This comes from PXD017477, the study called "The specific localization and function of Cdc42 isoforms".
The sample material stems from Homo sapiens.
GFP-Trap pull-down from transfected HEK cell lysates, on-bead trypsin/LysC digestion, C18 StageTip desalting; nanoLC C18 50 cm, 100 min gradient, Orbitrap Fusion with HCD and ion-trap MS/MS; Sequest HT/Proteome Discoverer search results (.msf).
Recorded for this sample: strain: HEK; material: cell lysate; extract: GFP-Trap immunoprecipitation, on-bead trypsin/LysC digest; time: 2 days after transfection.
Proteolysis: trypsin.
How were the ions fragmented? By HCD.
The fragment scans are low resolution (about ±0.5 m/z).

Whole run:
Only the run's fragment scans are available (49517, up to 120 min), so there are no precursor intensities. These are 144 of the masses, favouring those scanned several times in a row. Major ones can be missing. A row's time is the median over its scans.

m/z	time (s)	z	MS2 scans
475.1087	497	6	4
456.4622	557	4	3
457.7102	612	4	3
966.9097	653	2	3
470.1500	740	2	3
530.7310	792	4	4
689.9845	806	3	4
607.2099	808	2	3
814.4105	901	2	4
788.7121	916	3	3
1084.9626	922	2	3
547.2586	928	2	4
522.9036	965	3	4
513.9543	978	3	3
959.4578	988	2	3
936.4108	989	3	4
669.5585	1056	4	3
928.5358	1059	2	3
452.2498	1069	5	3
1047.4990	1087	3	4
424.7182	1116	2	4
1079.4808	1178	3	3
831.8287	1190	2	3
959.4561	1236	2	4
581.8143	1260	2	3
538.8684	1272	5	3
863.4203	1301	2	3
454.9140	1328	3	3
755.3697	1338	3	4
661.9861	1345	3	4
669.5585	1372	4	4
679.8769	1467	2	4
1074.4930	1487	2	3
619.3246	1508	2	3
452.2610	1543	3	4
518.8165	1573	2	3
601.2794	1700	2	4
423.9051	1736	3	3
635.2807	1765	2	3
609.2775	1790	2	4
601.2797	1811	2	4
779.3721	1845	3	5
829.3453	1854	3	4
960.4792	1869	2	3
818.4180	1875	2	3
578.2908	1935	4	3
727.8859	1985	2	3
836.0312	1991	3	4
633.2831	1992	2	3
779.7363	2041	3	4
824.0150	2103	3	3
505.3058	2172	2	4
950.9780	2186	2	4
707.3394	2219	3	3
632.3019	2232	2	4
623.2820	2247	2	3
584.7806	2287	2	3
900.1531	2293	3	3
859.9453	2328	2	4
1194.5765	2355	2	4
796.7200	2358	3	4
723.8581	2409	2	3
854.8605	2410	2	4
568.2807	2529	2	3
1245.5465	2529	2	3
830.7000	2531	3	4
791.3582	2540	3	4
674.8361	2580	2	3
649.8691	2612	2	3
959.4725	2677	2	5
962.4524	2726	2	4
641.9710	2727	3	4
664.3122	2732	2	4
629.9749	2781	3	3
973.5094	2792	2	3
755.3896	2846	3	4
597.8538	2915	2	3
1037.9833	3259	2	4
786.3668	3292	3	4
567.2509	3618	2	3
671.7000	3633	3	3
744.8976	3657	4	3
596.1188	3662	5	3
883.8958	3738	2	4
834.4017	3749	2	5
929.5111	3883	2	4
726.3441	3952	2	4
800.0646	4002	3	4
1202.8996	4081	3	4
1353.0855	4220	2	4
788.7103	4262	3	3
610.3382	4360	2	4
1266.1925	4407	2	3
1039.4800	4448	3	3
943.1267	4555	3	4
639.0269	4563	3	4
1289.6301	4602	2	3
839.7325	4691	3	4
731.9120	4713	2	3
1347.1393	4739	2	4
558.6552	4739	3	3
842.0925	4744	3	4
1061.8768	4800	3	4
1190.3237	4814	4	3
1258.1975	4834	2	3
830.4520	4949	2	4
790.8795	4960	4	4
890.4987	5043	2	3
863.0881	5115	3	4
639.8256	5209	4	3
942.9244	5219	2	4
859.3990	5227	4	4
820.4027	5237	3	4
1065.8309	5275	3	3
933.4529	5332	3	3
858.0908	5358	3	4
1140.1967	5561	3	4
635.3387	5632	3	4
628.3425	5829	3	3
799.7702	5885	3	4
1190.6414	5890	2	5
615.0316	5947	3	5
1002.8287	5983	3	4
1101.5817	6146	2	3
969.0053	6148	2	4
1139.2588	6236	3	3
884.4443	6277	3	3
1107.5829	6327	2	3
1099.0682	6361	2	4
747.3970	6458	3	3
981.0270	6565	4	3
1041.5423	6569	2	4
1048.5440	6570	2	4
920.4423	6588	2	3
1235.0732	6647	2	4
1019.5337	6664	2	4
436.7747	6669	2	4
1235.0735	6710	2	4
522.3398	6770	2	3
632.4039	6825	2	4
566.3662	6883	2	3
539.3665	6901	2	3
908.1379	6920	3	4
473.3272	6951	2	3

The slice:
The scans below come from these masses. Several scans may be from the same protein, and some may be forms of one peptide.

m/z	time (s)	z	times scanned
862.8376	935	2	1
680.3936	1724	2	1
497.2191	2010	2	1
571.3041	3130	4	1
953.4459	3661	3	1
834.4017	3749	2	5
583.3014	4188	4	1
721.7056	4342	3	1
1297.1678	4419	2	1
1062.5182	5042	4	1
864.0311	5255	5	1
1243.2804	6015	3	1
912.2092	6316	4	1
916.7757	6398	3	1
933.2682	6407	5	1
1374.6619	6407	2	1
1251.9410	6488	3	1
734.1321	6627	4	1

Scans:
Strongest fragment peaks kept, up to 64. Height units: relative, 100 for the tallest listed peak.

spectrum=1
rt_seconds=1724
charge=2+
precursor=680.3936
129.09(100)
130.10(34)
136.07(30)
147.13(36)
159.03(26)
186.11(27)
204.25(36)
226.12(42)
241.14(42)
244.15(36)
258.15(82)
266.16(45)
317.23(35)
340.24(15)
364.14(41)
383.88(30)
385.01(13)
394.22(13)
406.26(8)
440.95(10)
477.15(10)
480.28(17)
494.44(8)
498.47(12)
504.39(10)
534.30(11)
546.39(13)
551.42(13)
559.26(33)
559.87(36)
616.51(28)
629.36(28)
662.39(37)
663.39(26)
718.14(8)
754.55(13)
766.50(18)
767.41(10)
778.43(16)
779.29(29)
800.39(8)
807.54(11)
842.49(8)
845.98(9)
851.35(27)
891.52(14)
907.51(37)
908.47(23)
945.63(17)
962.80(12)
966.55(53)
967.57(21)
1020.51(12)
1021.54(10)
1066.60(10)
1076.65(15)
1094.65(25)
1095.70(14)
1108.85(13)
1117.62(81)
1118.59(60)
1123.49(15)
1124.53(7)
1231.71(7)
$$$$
Peptide: KHKPDFISLFK
Probability: 0.99
Assigned peaks:
- 129.09: y1-H2O
- 966.55: y8
- 266.16: b2
- 147.13: y1
- 616.51: y10^2
- 1094.65: y9
- 967.57: y8 isotope
- 1076.65: y9-H2O
- 1095.70: y9 isotope
- 394.22: b3
- 754.55: y6
- 1066.60: b9
- 494.44: y4
- 1231.71: y10

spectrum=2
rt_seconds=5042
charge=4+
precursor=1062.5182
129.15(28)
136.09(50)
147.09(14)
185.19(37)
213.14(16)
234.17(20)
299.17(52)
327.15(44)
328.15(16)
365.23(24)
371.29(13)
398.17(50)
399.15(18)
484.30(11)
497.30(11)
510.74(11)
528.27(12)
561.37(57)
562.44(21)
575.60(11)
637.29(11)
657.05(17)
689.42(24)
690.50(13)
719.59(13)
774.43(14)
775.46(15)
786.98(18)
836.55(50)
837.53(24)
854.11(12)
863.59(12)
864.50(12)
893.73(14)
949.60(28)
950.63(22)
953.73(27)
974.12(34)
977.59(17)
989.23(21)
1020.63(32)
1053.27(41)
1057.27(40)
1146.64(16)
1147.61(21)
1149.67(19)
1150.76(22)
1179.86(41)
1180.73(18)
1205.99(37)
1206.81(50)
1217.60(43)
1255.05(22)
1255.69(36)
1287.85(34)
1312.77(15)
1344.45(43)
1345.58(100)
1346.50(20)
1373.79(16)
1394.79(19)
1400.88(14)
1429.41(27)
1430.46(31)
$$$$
Peptide: VIGTLLGTVDKHSVEVTNCFSVPHNESEDEVAVDMEFAK picked at isotope +1
Probability: 0.85
Assigned peaks:
- 1345.58: y37^3
- 836.55: b9-H2O
- 1217.60: y33^3 or b12-NH3
- 185.19: a2
- 974.12: y17^2
- 129.15: y1-H2O
- 837.53: b9-H2O isotope
- 365.23: y3
- 1255.05: y34^3
- 1150.76: b22^2
- 213.14: b2
- 775.46: b15^2
- 147.09: y1
- 371.29: b4
- 484.30: b5

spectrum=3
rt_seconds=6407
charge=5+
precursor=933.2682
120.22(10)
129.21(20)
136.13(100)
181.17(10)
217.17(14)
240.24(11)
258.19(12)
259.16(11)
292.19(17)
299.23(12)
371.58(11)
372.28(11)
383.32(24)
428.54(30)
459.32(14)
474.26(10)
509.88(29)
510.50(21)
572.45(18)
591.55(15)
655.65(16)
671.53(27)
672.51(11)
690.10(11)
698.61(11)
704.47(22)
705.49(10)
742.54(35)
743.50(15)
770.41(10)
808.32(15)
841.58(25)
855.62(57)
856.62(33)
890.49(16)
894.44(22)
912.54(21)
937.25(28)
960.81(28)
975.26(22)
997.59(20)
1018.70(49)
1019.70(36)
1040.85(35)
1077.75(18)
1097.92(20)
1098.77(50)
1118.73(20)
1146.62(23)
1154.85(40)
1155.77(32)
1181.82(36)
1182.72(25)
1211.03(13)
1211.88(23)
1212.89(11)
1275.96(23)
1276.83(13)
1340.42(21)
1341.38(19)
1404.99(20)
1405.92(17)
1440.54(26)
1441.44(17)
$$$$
Peptide: LAHHLVALYYQSEEQAEEELLDMAVLKDYIAYAHSTIMPR picked at isotope +1
Probability: 0.98
Assigned peaks:
- 136.13: Imm-Y
- 855.62: b8
- 1018.70: b9
- 1154.85: y20^2
- 1181.82: b10
- 1019.70: b9 isotope
- 1040.85: y18^2
- 742.54: b7
- 856.62: b8 isotope
- 428.54: b8^2
- 509.88: b9^2
- 960.81: y25^3
- 671.53: b6
- 1440.54: y25^2
- 1182.72: b10 isotope
- 841.58: y7
- 1275.96: y22^2
- 1146.62: y10
- 704.47: y6
- 975.26: y17^2
- 1340.42: y23^2
- 912.54: y8
- 1404.99: y24^2
- 572.45: b5
- 655.65: b11^2
- 743.50: b7 isotope
- 591.55: b10^2
- 459.32: b4
- 672.51: b6 isotope
- 770.41: y20^3
- 705.49: y6 isotope

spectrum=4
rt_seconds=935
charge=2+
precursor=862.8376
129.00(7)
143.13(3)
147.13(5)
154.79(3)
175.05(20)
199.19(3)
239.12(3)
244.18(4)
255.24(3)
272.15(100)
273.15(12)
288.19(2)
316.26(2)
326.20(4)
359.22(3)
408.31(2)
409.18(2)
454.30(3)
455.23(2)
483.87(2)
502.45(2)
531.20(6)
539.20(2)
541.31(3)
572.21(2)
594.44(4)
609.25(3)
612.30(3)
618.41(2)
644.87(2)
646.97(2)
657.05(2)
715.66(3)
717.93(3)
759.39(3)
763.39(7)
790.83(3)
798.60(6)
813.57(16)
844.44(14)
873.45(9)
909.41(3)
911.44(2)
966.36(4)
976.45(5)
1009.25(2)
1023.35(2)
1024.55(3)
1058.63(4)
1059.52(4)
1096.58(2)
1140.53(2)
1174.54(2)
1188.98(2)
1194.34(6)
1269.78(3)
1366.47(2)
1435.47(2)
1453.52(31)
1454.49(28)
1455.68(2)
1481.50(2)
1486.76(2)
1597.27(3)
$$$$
Peptide: KDDGDSMCGGPGMSDPR
Probability: 0.90
Assigned peaks:
- 272.15: y2
- 1453.52: b15
- 1454.49: b15 isotope
- 175.05: y1
- 873.45: y9
- 531.20: b5
- 976.45: y10
- 966.36: b10
- 244.18: b2
- 255.24: y2-NH3
- 909.41: b9
- 759.39: y7
- 359.22: b3
- 1435.47: b15-H2O
- 1366.47: y14
- 1481.50: y15

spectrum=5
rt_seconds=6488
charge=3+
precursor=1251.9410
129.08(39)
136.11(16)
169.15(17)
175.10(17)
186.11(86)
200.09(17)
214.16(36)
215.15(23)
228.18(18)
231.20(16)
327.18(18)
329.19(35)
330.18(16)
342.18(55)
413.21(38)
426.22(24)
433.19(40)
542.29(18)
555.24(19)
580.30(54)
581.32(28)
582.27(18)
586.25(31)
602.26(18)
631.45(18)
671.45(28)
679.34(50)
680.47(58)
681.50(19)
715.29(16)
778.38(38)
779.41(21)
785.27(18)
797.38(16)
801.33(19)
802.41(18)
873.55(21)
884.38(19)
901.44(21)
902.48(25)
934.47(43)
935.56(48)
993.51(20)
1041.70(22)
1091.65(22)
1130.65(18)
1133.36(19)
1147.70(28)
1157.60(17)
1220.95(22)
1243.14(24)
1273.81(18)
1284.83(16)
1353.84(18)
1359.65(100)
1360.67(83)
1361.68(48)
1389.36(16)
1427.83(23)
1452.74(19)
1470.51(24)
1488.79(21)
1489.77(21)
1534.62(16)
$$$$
Peptide: NVQAEEMVEFSSGLKGMSLNLEPDNVGVVVFGNDK picked at isotope +1
Probability: 0.45
Runners-up: NVQAEEMVEFSSGLKGMSLN[+0.9840]LEPDNVGVVVFGNDK 0.30
Either deamidation, or the instrument picked a heavier isotope.
Assigned peaks (best match):
- 1359.65: y13
- 186.11: a2
- 680.47: y13^2
- 342.18: b3
- 580.30: y5
- 679.34: y6
- 934.47: y9
- 433.19: y4
- 129.08: y1-H2O
- 778.38: y7
- 413.21: b4
- 214.16: b2
- 1147.70: y11
- 581.32: y5 isotope
- 901.44: b8
- 1488.79: y14
- 779.41: y7 isotope
- 1489.77: y14 isotope
- 1133.36: b21^2
- 801.33: y15^2 or y23^3
- 884.38: b8-NH3
- 1130.65: y11-NH3
- 785.27: b7-NH3
- 542.29: b5

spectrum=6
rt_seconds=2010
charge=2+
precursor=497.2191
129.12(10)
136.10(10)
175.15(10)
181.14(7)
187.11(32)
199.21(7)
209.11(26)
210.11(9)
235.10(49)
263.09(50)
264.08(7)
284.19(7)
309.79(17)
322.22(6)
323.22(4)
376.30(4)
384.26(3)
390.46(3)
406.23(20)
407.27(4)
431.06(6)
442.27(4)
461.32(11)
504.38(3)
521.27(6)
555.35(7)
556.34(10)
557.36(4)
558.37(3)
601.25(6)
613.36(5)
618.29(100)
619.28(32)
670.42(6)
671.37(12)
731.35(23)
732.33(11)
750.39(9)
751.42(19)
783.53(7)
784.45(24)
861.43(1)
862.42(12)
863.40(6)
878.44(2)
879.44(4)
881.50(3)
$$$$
Peptide: MMIPDCQR
Probability: 0.90
Assigned peaks:
- 618.29: y5
- 263.09: b2
- 235.10: a2
- 619.28: y5 isotope
- 731.35: y6
- 406.23: y3
- 309.79: y5^2
- 862.42: y7
- 732.33: y6 isotope
- 175.15: y1
- 601.25: y5-NH3
- 521.27: y4
- 863.40: y7 isotope
- 376.30: b3
- 407.27: y3 isotope

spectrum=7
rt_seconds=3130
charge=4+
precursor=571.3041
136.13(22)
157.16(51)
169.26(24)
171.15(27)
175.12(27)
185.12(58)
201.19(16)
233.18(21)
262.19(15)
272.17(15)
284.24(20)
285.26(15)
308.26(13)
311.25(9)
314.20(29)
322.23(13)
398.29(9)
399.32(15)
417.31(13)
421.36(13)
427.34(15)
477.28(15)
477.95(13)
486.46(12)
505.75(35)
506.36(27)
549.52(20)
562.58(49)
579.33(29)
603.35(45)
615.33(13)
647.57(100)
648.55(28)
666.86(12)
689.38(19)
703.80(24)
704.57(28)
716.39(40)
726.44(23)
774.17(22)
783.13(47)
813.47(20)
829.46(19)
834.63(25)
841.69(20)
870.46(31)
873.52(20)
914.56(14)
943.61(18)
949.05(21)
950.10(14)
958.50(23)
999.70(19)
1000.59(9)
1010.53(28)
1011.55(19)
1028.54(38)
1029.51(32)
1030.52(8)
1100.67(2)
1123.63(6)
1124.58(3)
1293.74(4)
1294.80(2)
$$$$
Peptide: QTISNACGTIGLIHAIANNKDK
Probability: 0.90
Assigned peaks:
- 647.57: y12^2 or y19^3
- 562.58: y10^2
- 783.13: y15^2
- 505.75: y9^2
- 870.46: y17^2
- 1010.53: y9
- 834.63: y16^2
- 703.80: y13^2
- 774.17: y15-H2O^2
- 873.52: y8
- 689.38: y6
- 1011.55: y9 isotope
- 262.19: y2
- 615.33: b6
- 1123.63: y10
- 1293.74: y12
- 1124.58: y10 isotope
- 1294.80: y12 isotope

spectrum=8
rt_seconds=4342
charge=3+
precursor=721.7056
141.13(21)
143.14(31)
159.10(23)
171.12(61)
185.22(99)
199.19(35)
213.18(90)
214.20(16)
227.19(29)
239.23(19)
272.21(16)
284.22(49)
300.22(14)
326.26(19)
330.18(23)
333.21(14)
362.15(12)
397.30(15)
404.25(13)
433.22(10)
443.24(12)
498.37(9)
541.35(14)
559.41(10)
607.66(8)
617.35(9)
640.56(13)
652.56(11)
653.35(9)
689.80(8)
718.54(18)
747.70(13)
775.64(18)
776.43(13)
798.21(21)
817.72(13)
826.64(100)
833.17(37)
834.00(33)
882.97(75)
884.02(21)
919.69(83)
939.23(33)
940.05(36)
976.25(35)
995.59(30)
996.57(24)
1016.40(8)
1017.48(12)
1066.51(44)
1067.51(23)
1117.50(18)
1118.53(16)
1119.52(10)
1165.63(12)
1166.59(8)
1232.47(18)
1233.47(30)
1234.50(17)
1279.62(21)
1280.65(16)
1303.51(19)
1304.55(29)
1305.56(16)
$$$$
Peptide: LVIWGTDVNVAACKENFQR
Probability: 0.90
Assigned peaks:
- 826.64: y15^2
- 185.22: a2
- 213.18: b2
- 919.69: y16^2
- 1066.51: y9
- 976.25: y17^2
- 995.59: y8
- 996.57: y8 isotope
- 1067.51: y9 isotope
- 159.10: Imm-W
- 798.21: y14^2
- 1279.62: y11
- 326.26: b3
- 1280.65: y11 isotope
- 640.56: y11^2
- 747.70: y13^2
- 1165.63: y10
- 433.22: y3-NH3
- 498.37: y8^2
- 689.80: y12^2
- 1166.59: y10 isotope

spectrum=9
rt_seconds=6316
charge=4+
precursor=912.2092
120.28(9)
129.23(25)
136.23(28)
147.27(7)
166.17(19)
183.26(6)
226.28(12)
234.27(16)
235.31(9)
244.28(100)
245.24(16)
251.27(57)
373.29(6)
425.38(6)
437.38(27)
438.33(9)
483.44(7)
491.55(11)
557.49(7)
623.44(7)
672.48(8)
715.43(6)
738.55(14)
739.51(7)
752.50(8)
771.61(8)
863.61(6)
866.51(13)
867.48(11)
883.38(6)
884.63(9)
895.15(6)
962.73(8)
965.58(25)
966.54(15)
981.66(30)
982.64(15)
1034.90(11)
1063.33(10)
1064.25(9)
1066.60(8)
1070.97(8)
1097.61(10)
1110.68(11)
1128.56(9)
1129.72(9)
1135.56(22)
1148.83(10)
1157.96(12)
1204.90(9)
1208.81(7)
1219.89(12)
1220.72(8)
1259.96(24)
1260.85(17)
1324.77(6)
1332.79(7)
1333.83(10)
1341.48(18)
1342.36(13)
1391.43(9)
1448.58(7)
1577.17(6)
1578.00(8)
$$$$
Peptide: IHWWENVYGFDMSCIKDVAIKEPLVDVVDPK
Probability: 0.90
Assigned peaks:
- 244.28: y2
- 251.27: b2
- 981.66: y9
- 136.23: Imm-Y
- 437.38: b3
- 965.58: b7
- 129.23: y1-H2O
- 1259.96: y23^2 or b21-H2O^2
- 1341.48: y24^2
- 234.27: b2-NH3
- 982.64: y9 isotope
- 966.54: b7 isotope
- 866.51: b6
- 226.28: y2-H2O
- 1157.96: y21^2
- 1110.68: y10
- 491.55: y9^2
- 1034.90: y19^2
- 1063.33: b17^2
- 120.28: Imm-F
- 438.33: b3 isotope
- 1128.56: b8
- 1204.90: b20^2
- 884.63: y8
- 1070.97: y28^3
- 752.50: b5
- 672.48: y6
- 771.61: y7
- 623.44: b4
- 483.44: b7^2
- 147.27: y1
- 557.49: y5

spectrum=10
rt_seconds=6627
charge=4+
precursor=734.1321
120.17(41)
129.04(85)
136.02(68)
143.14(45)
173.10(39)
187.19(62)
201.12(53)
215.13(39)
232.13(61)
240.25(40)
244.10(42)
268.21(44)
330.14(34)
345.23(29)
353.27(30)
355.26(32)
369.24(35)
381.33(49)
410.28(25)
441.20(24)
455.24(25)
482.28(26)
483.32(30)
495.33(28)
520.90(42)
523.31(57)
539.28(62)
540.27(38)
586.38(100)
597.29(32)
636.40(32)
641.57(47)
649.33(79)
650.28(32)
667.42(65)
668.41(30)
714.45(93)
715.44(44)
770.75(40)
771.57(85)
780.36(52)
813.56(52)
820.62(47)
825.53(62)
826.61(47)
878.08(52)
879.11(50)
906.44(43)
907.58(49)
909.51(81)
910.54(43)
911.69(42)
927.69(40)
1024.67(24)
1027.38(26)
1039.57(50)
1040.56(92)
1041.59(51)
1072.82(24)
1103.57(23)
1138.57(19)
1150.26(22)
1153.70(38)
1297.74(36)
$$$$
Peptide: AALPGILSELDVDVNEGSLMELQGHIGR
Probability: 0.99
Assigned peaks:
- 1040.56: y9
- 909.51: y8
- 649.33: y6-H2O or y12^2
- 667.42: y6
- 539.28: y5
- 232.13: y2
- 523.31: b6
- 780.36: y7
- 878.08: y16^2
- 820.62: y15^2
- 143.14: b2
- 910.54: y8 isotope
- 520.90: y9^2
- 770.75: y14^2
- 927.69: y17^2
- 1153.70: y10
- 1297.74: y12
- 636.40: b7
- 353.27: b4
- 668.41: y6 isotope
- 483.32: b10^2
- 345.23: y3
- 495.33: a6
- 482.28: y4
- 455.24: y8^2
- 410.28: b5

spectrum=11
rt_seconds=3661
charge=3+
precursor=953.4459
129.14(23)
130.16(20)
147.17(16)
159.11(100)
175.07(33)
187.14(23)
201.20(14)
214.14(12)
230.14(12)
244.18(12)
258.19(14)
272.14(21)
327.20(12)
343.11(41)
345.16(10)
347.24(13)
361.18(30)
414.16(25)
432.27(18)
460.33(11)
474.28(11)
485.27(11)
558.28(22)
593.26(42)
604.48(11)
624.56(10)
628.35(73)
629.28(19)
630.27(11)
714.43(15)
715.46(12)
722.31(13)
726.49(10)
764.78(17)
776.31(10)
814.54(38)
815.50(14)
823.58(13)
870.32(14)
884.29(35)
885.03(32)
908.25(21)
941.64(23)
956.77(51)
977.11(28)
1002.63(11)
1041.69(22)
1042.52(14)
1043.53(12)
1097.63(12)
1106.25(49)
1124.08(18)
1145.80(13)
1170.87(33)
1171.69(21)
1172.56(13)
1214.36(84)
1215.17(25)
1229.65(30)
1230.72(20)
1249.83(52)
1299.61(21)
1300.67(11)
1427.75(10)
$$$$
Peptide: SSWASEEEANPAATKQEEVWPALGDR
Probability: 0.99
Assigned peaks:
- 159.11: Imm-W
- 1214.36: y22^2
- 628.35: y6
- 1249.83: y23^2
- 1106.25: y20^2
- 343.11: b3-H2O
- 814.54: y7
- 884.29: y16^2
- 1170.87: y21^2
- 175.07: y1 or b2
- 361.18: b3
- 977.11: y18^2
- 414.16: b4-H2O
- 941.64: y17^2
- 1041.69: y19^2
- 1299.61: y11
- 272.14: y2-H2O
- 629.28: y6 isotope
- 432.27: b4
- 764.78: y13^2
- 147.17: a2
- 714.43: y12^2
- 1042.52: y9
- 815.50: y7 isotope
- 347.24: y3
- 1043.53: y9 isotope
- 460.33: y4
- 1300.67: y11 isotope
- 1427.75: y12

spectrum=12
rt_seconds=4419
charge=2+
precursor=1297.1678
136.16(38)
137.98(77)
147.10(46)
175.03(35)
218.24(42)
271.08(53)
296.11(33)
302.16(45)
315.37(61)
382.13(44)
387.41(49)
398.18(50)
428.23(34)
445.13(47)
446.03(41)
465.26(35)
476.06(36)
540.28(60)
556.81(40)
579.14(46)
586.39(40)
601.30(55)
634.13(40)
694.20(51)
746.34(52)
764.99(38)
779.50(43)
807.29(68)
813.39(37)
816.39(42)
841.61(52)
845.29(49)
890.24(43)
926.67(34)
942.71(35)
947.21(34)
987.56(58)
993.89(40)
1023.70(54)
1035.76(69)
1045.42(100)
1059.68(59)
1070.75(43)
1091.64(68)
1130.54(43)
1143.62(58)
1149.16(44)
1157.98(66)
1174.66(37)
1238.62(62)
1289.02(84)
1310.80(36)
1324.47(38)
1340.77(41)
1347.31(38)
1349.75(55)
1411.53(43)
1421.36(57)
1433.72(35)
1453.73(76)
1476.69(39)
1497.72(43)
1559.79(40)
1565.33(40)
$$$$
Peptide: WIQEHLTDANLNLTVDEGVQVAK
Probability: 0.99
Assigned peaks:
- 1045.42: y10
- 807.29: b6
- 601.30: y6
- 694.20: b5
- 845.29: y8
- 445.13: y4
- 147.10: y1
- 428.23: b3

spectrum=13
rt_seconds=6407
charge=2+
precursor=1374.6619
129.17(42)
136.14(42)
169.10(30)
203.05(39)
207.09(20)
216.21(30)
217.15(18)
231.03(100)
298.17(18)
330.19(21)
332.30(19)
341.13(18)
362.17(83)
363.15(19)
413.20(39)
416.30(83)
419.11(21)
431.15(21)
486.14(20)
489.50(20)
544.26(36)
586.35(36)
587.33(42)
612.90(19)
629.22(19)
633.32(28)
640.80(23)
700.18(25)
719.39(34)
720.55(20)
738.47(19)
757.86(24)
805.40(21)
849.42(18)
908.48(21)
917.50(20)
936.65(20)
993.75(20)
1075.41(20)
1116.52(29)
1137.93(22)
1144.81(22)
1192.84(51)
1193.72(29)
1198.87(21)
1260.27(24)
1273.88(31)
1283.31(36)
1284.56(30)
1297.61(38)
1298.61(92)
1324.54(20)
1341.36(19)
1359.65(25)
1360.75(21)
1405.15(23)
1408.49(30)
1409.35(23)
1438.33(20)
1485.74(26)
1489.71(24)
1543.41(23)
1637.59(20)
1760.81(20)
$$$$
Peptide: MVMISLEGEDGLDEIYSFSESLRK
Probability: 0.90
Assigned peaks:
- 231.03: b2
- 416.30: y3
- 362.17: b3
- 136.14: Imm-Y
- 129.17: y1-H2O
- 203.05: a2
- 544.26: b5-H2O
- 719.39: y6
- 1116.52: y9
- 720.55: y6 isotope
- 363.15: b3 isotope
- 849.42: y7-NH3

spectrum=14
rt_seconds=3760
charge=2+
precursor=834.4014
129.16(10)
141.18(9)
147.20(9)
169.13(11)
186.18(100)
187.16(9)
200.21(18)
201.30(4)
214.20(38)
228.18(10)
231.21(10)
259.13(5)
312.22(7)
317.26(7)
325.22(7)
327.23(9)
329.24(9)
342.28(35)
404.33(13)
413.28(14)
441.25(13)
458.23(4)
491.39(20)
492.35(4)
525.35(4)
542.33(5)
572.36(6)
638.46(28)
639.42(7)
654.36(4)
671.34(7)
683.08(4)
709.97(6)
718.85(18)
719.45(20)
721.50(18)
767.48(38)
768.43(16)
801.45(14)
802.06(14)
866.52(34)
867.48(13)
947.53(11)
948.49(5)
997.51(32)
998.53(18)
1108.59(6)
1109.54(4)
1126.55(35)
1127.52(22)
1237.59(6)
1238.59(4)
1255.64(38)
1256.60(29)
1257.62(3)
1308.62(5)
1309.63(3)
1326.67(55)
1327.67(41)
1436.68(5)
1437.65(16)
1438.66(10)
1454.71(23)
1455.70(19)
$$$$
Peptide: NVQAEEMVEFSSGLK
Probability: 0.99
Assigned peaks:
- 186.18: a2
- 1326.67: y12
- 1327.67: y12 isotope
- 1255.64: y11
- 767.48: y7
- 214.20: b2
- 342.28: b3
- 1126.55: y10
- 866.52: y8
- 997.51: y9
- 1256.60: y11 isotope
- 638.46: y6
- 1454.71: y13
- 1127.52: y10 isotope
- 491.39: y5
- 1455.70: y13 isotope
- 718.85: y13-H2O^2
- 998.53: y9 isotope
- 1437.65: y13-NH3
- 768.43: y7 isotope
- 413.28: b4
- 867.48: y8 isotope
- 404.33: y4
- 1438.66: y13-NH3 isotope
- 129.16: y1-H2O
- 147.20: y1
- 639.42: y6 isotope
- 325.22: b3-NH3
- 317.26: y3
- 671.34: b6
- 1108.59: y10-H2O
- 1237.59: y11-H2O
- 1436.68: y13-H2O
- 1308.62: y12-H2O
- 542.33: b5
- 492.35: y5 isotope
- 525.35: b5-NH3
- 654.36: b6-NH3

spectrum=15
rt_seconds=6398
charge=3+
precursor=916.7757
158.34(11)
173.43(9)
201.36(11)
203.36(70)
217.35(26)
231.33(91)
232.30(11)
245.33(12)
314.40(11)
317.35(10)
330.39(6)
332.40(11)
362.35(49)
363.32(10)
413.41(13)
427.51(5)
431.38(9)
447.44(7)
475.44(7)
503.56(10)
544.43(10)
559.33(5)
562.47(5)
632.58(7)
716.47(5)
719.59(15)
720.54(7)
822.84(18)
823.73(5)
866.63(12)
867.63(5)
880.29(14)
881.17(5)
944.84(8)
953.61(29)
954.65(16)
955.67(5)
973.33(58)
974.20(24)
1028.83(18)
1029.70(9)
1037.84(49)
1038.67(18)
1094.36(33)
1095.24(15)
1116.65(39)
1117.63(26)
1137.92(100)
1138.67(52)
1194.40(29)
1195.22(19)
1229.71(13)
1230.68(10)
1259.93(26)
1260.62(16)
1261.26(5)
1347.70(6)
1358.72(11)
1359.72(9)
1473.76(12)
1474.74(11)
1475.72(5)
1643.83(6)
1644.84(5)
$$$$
The same neutral mass as scan 13, at another charge and at about the same time. The peaks in common include that scan's b2, b3, y6 and y9.
Peptide: MVMISLEGEDGLDEIYSFSESLRK
Probability: 0.99
Assigned peaks:
- 1137.92: y20^2
- 231.33: b2
- 203.36: a2
- 973.33: y17^2
- 362.35: b3
- 1037.84: y18^2
- 1116.65: y9
- 1094.36: y19^2
- 1194.40: y21^2
- 953.61: y8
- 1117.63: y9 isotope
- 1259.93: y22^2
- 1028.83: y18-H2O^2
- 822.84: y14^2
- 954.65: y8 isotope
- 719.59: y6
- 880.29: y15^2
- 1229.71: y10
- 1473.76: y12
- 866.63: y7
- 1358.72: y11
- 1474.74: y12 isotope
- 363.32: b3 isotope
- 544.43: b5-H2O
- 1230.68: y10 isotope
- 503.56: y4
- 1359.72: y11 isotope
- 431.38: b8^2
- 944.84: y16^2
- 447.44: a4
- 720.54: y6 isotope
- 475.44: b4
- 632.58: y5
- 867.63: y7 isotope
- 562.47: b5

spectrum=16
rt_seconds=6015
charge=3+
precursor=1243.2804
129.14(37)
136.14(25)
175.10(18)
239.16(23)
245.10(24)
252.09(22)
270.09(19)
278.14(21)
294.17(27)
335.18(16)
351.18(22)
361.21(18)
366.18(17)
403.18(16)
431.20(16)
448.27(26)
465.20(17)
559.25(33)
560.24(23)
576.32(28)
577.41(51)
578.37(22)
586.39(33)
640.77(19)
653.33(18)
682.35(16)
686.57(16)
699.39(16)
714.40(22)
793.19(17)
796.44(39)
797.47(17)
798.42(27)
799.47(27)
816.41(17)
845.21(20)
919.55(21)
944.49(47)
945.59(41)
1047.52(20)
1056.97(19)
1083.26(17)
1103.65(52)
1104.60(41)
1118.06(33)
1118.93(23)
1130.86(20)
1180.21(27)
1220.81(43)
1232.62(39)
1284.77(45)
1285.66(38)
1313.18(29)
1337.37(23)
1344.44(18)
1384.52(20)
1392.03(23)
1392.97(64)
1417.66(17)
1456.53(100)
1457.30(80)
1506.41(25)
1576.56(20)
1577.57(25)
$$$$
Peptide: KIGYNPATVPFVPISGWHGDNMLEPSPNMPWFK picked at isotope +1
Probability: 0.70
Runners-up: KIGYNPATVPFVPISGWHGDN[+0.9840]MLEPSPNMPWFK 0.15
Either deamidation, or the instrument picked a heavier isotope.
Assigned peaks (best match):
- 1103.65: y9
- 577.41: y4
- 944.49: b9
- 1220.81: y21^2
- 1104.60: y9 isotope
- 1232.62: y10
- 129.14: y1-H2O
- 559.25: y4-H2O or b5-NH3
- 576.32: b5
- 294.17: y2
- 136.14: Imm-Y
- 1392.03: y24^2
- 578.37: y4 isotope
- 919.55: y7
- 1576.56: y28^2
- 1083.26: b30^3 or y29-H2O^3
- 793.19: b15^2

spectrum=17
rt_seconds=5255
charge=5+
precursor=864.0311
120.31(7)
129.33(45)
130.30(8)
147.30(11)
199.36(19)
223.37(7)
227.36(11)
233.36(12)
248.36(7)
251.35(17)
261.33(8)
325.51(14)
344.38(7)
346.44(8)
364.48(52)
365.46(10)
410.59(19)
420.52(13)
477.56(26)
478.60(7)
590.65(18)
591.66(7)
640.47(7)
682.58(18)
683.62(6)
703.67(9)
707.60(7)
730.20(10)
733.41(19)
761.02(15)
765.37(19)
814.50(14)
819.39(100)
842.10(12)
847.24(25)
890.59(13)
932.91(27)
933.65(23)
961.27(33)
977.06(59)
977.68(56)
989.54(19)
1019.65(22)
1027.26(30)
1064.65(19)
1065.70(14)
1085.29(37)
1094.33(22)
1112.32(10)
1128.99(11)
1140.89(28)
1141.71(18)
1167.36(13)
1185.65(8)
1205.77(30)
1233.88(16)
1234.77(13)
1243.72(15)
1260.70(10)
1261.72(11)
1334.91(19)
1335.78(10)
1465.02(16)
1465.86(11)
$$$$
Peptide: LLHLLLDDMPVKPYSDGEGGIEDENRSVSGFLHFDTATK
Probability: 0.99
Assigned peaks:
- 819.39: y7
- 977.06: y27^3
- 364.48: b3
- 129.33: y1-H2O
- 1085.29: y30^3
- 1027.26: y18^2
- 1140.89: y21^2
- 932.91: y8
- 477.56: b4
- 933.65: b8
- 199.36: a2
- 1334.91: y25^2
- 1064.65: b9
- 590.65: b5
- 682.58: y6
- 1233.88: y23^2
- 1465.02: y27^2
- 761.02: y21^3
- 1065.70: b9 isotope
- 1167.36: y32^3
- 420.52: y4
- 1261.72: b34^3
- 147.30: y1
- 1128.99: y31^3
- 227.36: b2
- 1112.32: y20^2
- 365.46: b3 isotope
- 703.67: b6
- 346.44: b3-H2O
- 120.31: Imm-F
- 248.36: y2
- 591.66: b5 isotope
- 478.60: b4 isotope
- 683.62: y6 isotope

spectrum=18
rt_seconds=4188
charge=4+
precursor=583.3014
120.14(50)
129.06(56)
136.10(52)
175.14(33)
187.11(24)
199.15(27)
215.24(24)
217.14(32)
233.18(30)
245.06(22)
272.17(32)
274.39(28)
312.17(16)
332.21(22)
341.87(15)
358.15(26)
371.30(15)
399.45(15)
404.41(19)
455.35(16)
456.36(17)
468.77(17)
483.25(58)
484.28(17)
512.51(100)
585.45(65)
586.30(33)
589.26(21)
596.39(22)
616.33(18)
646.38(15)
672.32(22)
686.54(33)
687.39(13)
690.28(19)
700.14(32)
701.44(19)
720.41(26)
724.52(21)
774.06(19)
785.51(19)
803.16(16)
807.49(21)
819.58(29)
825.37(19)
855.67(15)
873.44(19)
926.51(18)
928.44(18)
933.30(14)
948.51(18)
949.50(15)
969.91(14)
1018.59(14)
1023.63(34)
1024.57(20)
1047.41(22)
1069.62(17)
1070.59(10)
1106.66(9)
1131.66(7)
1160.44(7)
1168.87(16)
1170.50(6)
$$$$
Peptide: DEKTDTLEDLFPTTKIPNPR
Probability: 0.99
Assigned peaks:
- 512.51: y9^2
- 483.25: y4
- 120.14: Imm-F
- 1023.63: y9
- 175.14: y1
- 700.14: y12^2
- 272.17: y2
- 217.14: a2
- 187.11: b3^2
- 596.39: y5
- 245.06: b2
- 1047.41: b9
- 672.32: b6-H2O
- 807.49: y7-H2O
- 724.52: y6
- 589.26: b5
- 1024.57: y9 isotope
- 690.28: b6
- 825.37: y7
- 926.51: y8
- 484.28: y4 isotope
- 1069.62: b19-H2O^2
- 1160.44: b10
- 1170.50: y10

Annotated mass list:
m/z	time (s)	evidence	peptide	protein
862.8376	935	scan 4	KDDGDSMCGGPGMSDPR	CLASP2
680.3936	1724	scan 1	KHKPDFISLFK	NUP205
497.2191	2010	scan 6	MMIPDCQR	TBCA
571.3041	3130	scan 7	QTISNACGTIGLIHAIANNKDK	UCHL3
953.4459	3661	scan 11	SSWASEEEANPAATKQEEVWPALGDR	HTT
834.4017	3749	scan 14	NVQAEEMVEFSSGLK	ATP5F1A
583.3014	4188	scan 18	DEKTDTLEDLFPTTKIPNPR	XRCC5
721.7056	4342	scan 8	LVIWGTDVNVAACKENFQR	MCM4
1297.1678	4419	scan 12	WIQEHLTDANLNLTVDEGVQVAK	ERCC2
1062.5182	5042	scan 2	VIGTLLGTVDKHSVEVTNCFSVPHNESEDEVAVDMEFAK picked at isotope +1	EIF3F
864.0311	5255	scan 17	LLHLLLDDMPVKPYSDGEGGIEDENRSVSGFLHFDTATK	NUP205
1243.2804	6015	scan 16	KIGYNPATVPFVPISGWHGDNMLEPSPNMPWFK picked at isotope +1 (uncertain)	EEF1A2
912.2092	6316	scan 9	IHWWENVYGFDMSCIKDVAIKEPLVDVVDPK	PRMT1
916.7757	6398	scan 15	MVMISLEGEDGLDEIYSFSESLRK	XRCC5
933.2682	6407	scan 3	LAHHLVALYYQSEEQAEEELLDMAVLKDYIAYAHSTIMPR picked at isotope +1	MCM4
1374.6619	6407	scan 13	MVMISLEGEDGLDEIYSFSESLRK	XRCC5
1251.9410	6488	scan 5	NVQAEEMVEFSSGLKGMSLNLEPDNVGVVVFGNDK picked at isotope +1 (only a guess)	ATP5F1A, if the peptide is right
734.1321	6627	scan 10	AALPGILSELDVDVNEGSLMELQGHIGR	NUP205

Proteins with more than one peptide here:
- Scans 1, 10 and 17: 3 peptides of Nuclear pore complex protein Nup205 (NUP205, Q92621). These scans cover residues 45-55, 1139-1177 and 1683-1710 of its 2012 residues.
- Scans 3 and 8: 2 peptides of DNA replication licensing factor MCM4 (MCM4, P33991). These scans cover residues 150-168 and 662-701 of its 863 residues.
- Scans 13, 15 and 18: 2 peptides of X-ray repair cross-complementing protein 5 (XRCC5, P13010). These scans cover residues 210-233 and 467-486 of its 732 residues.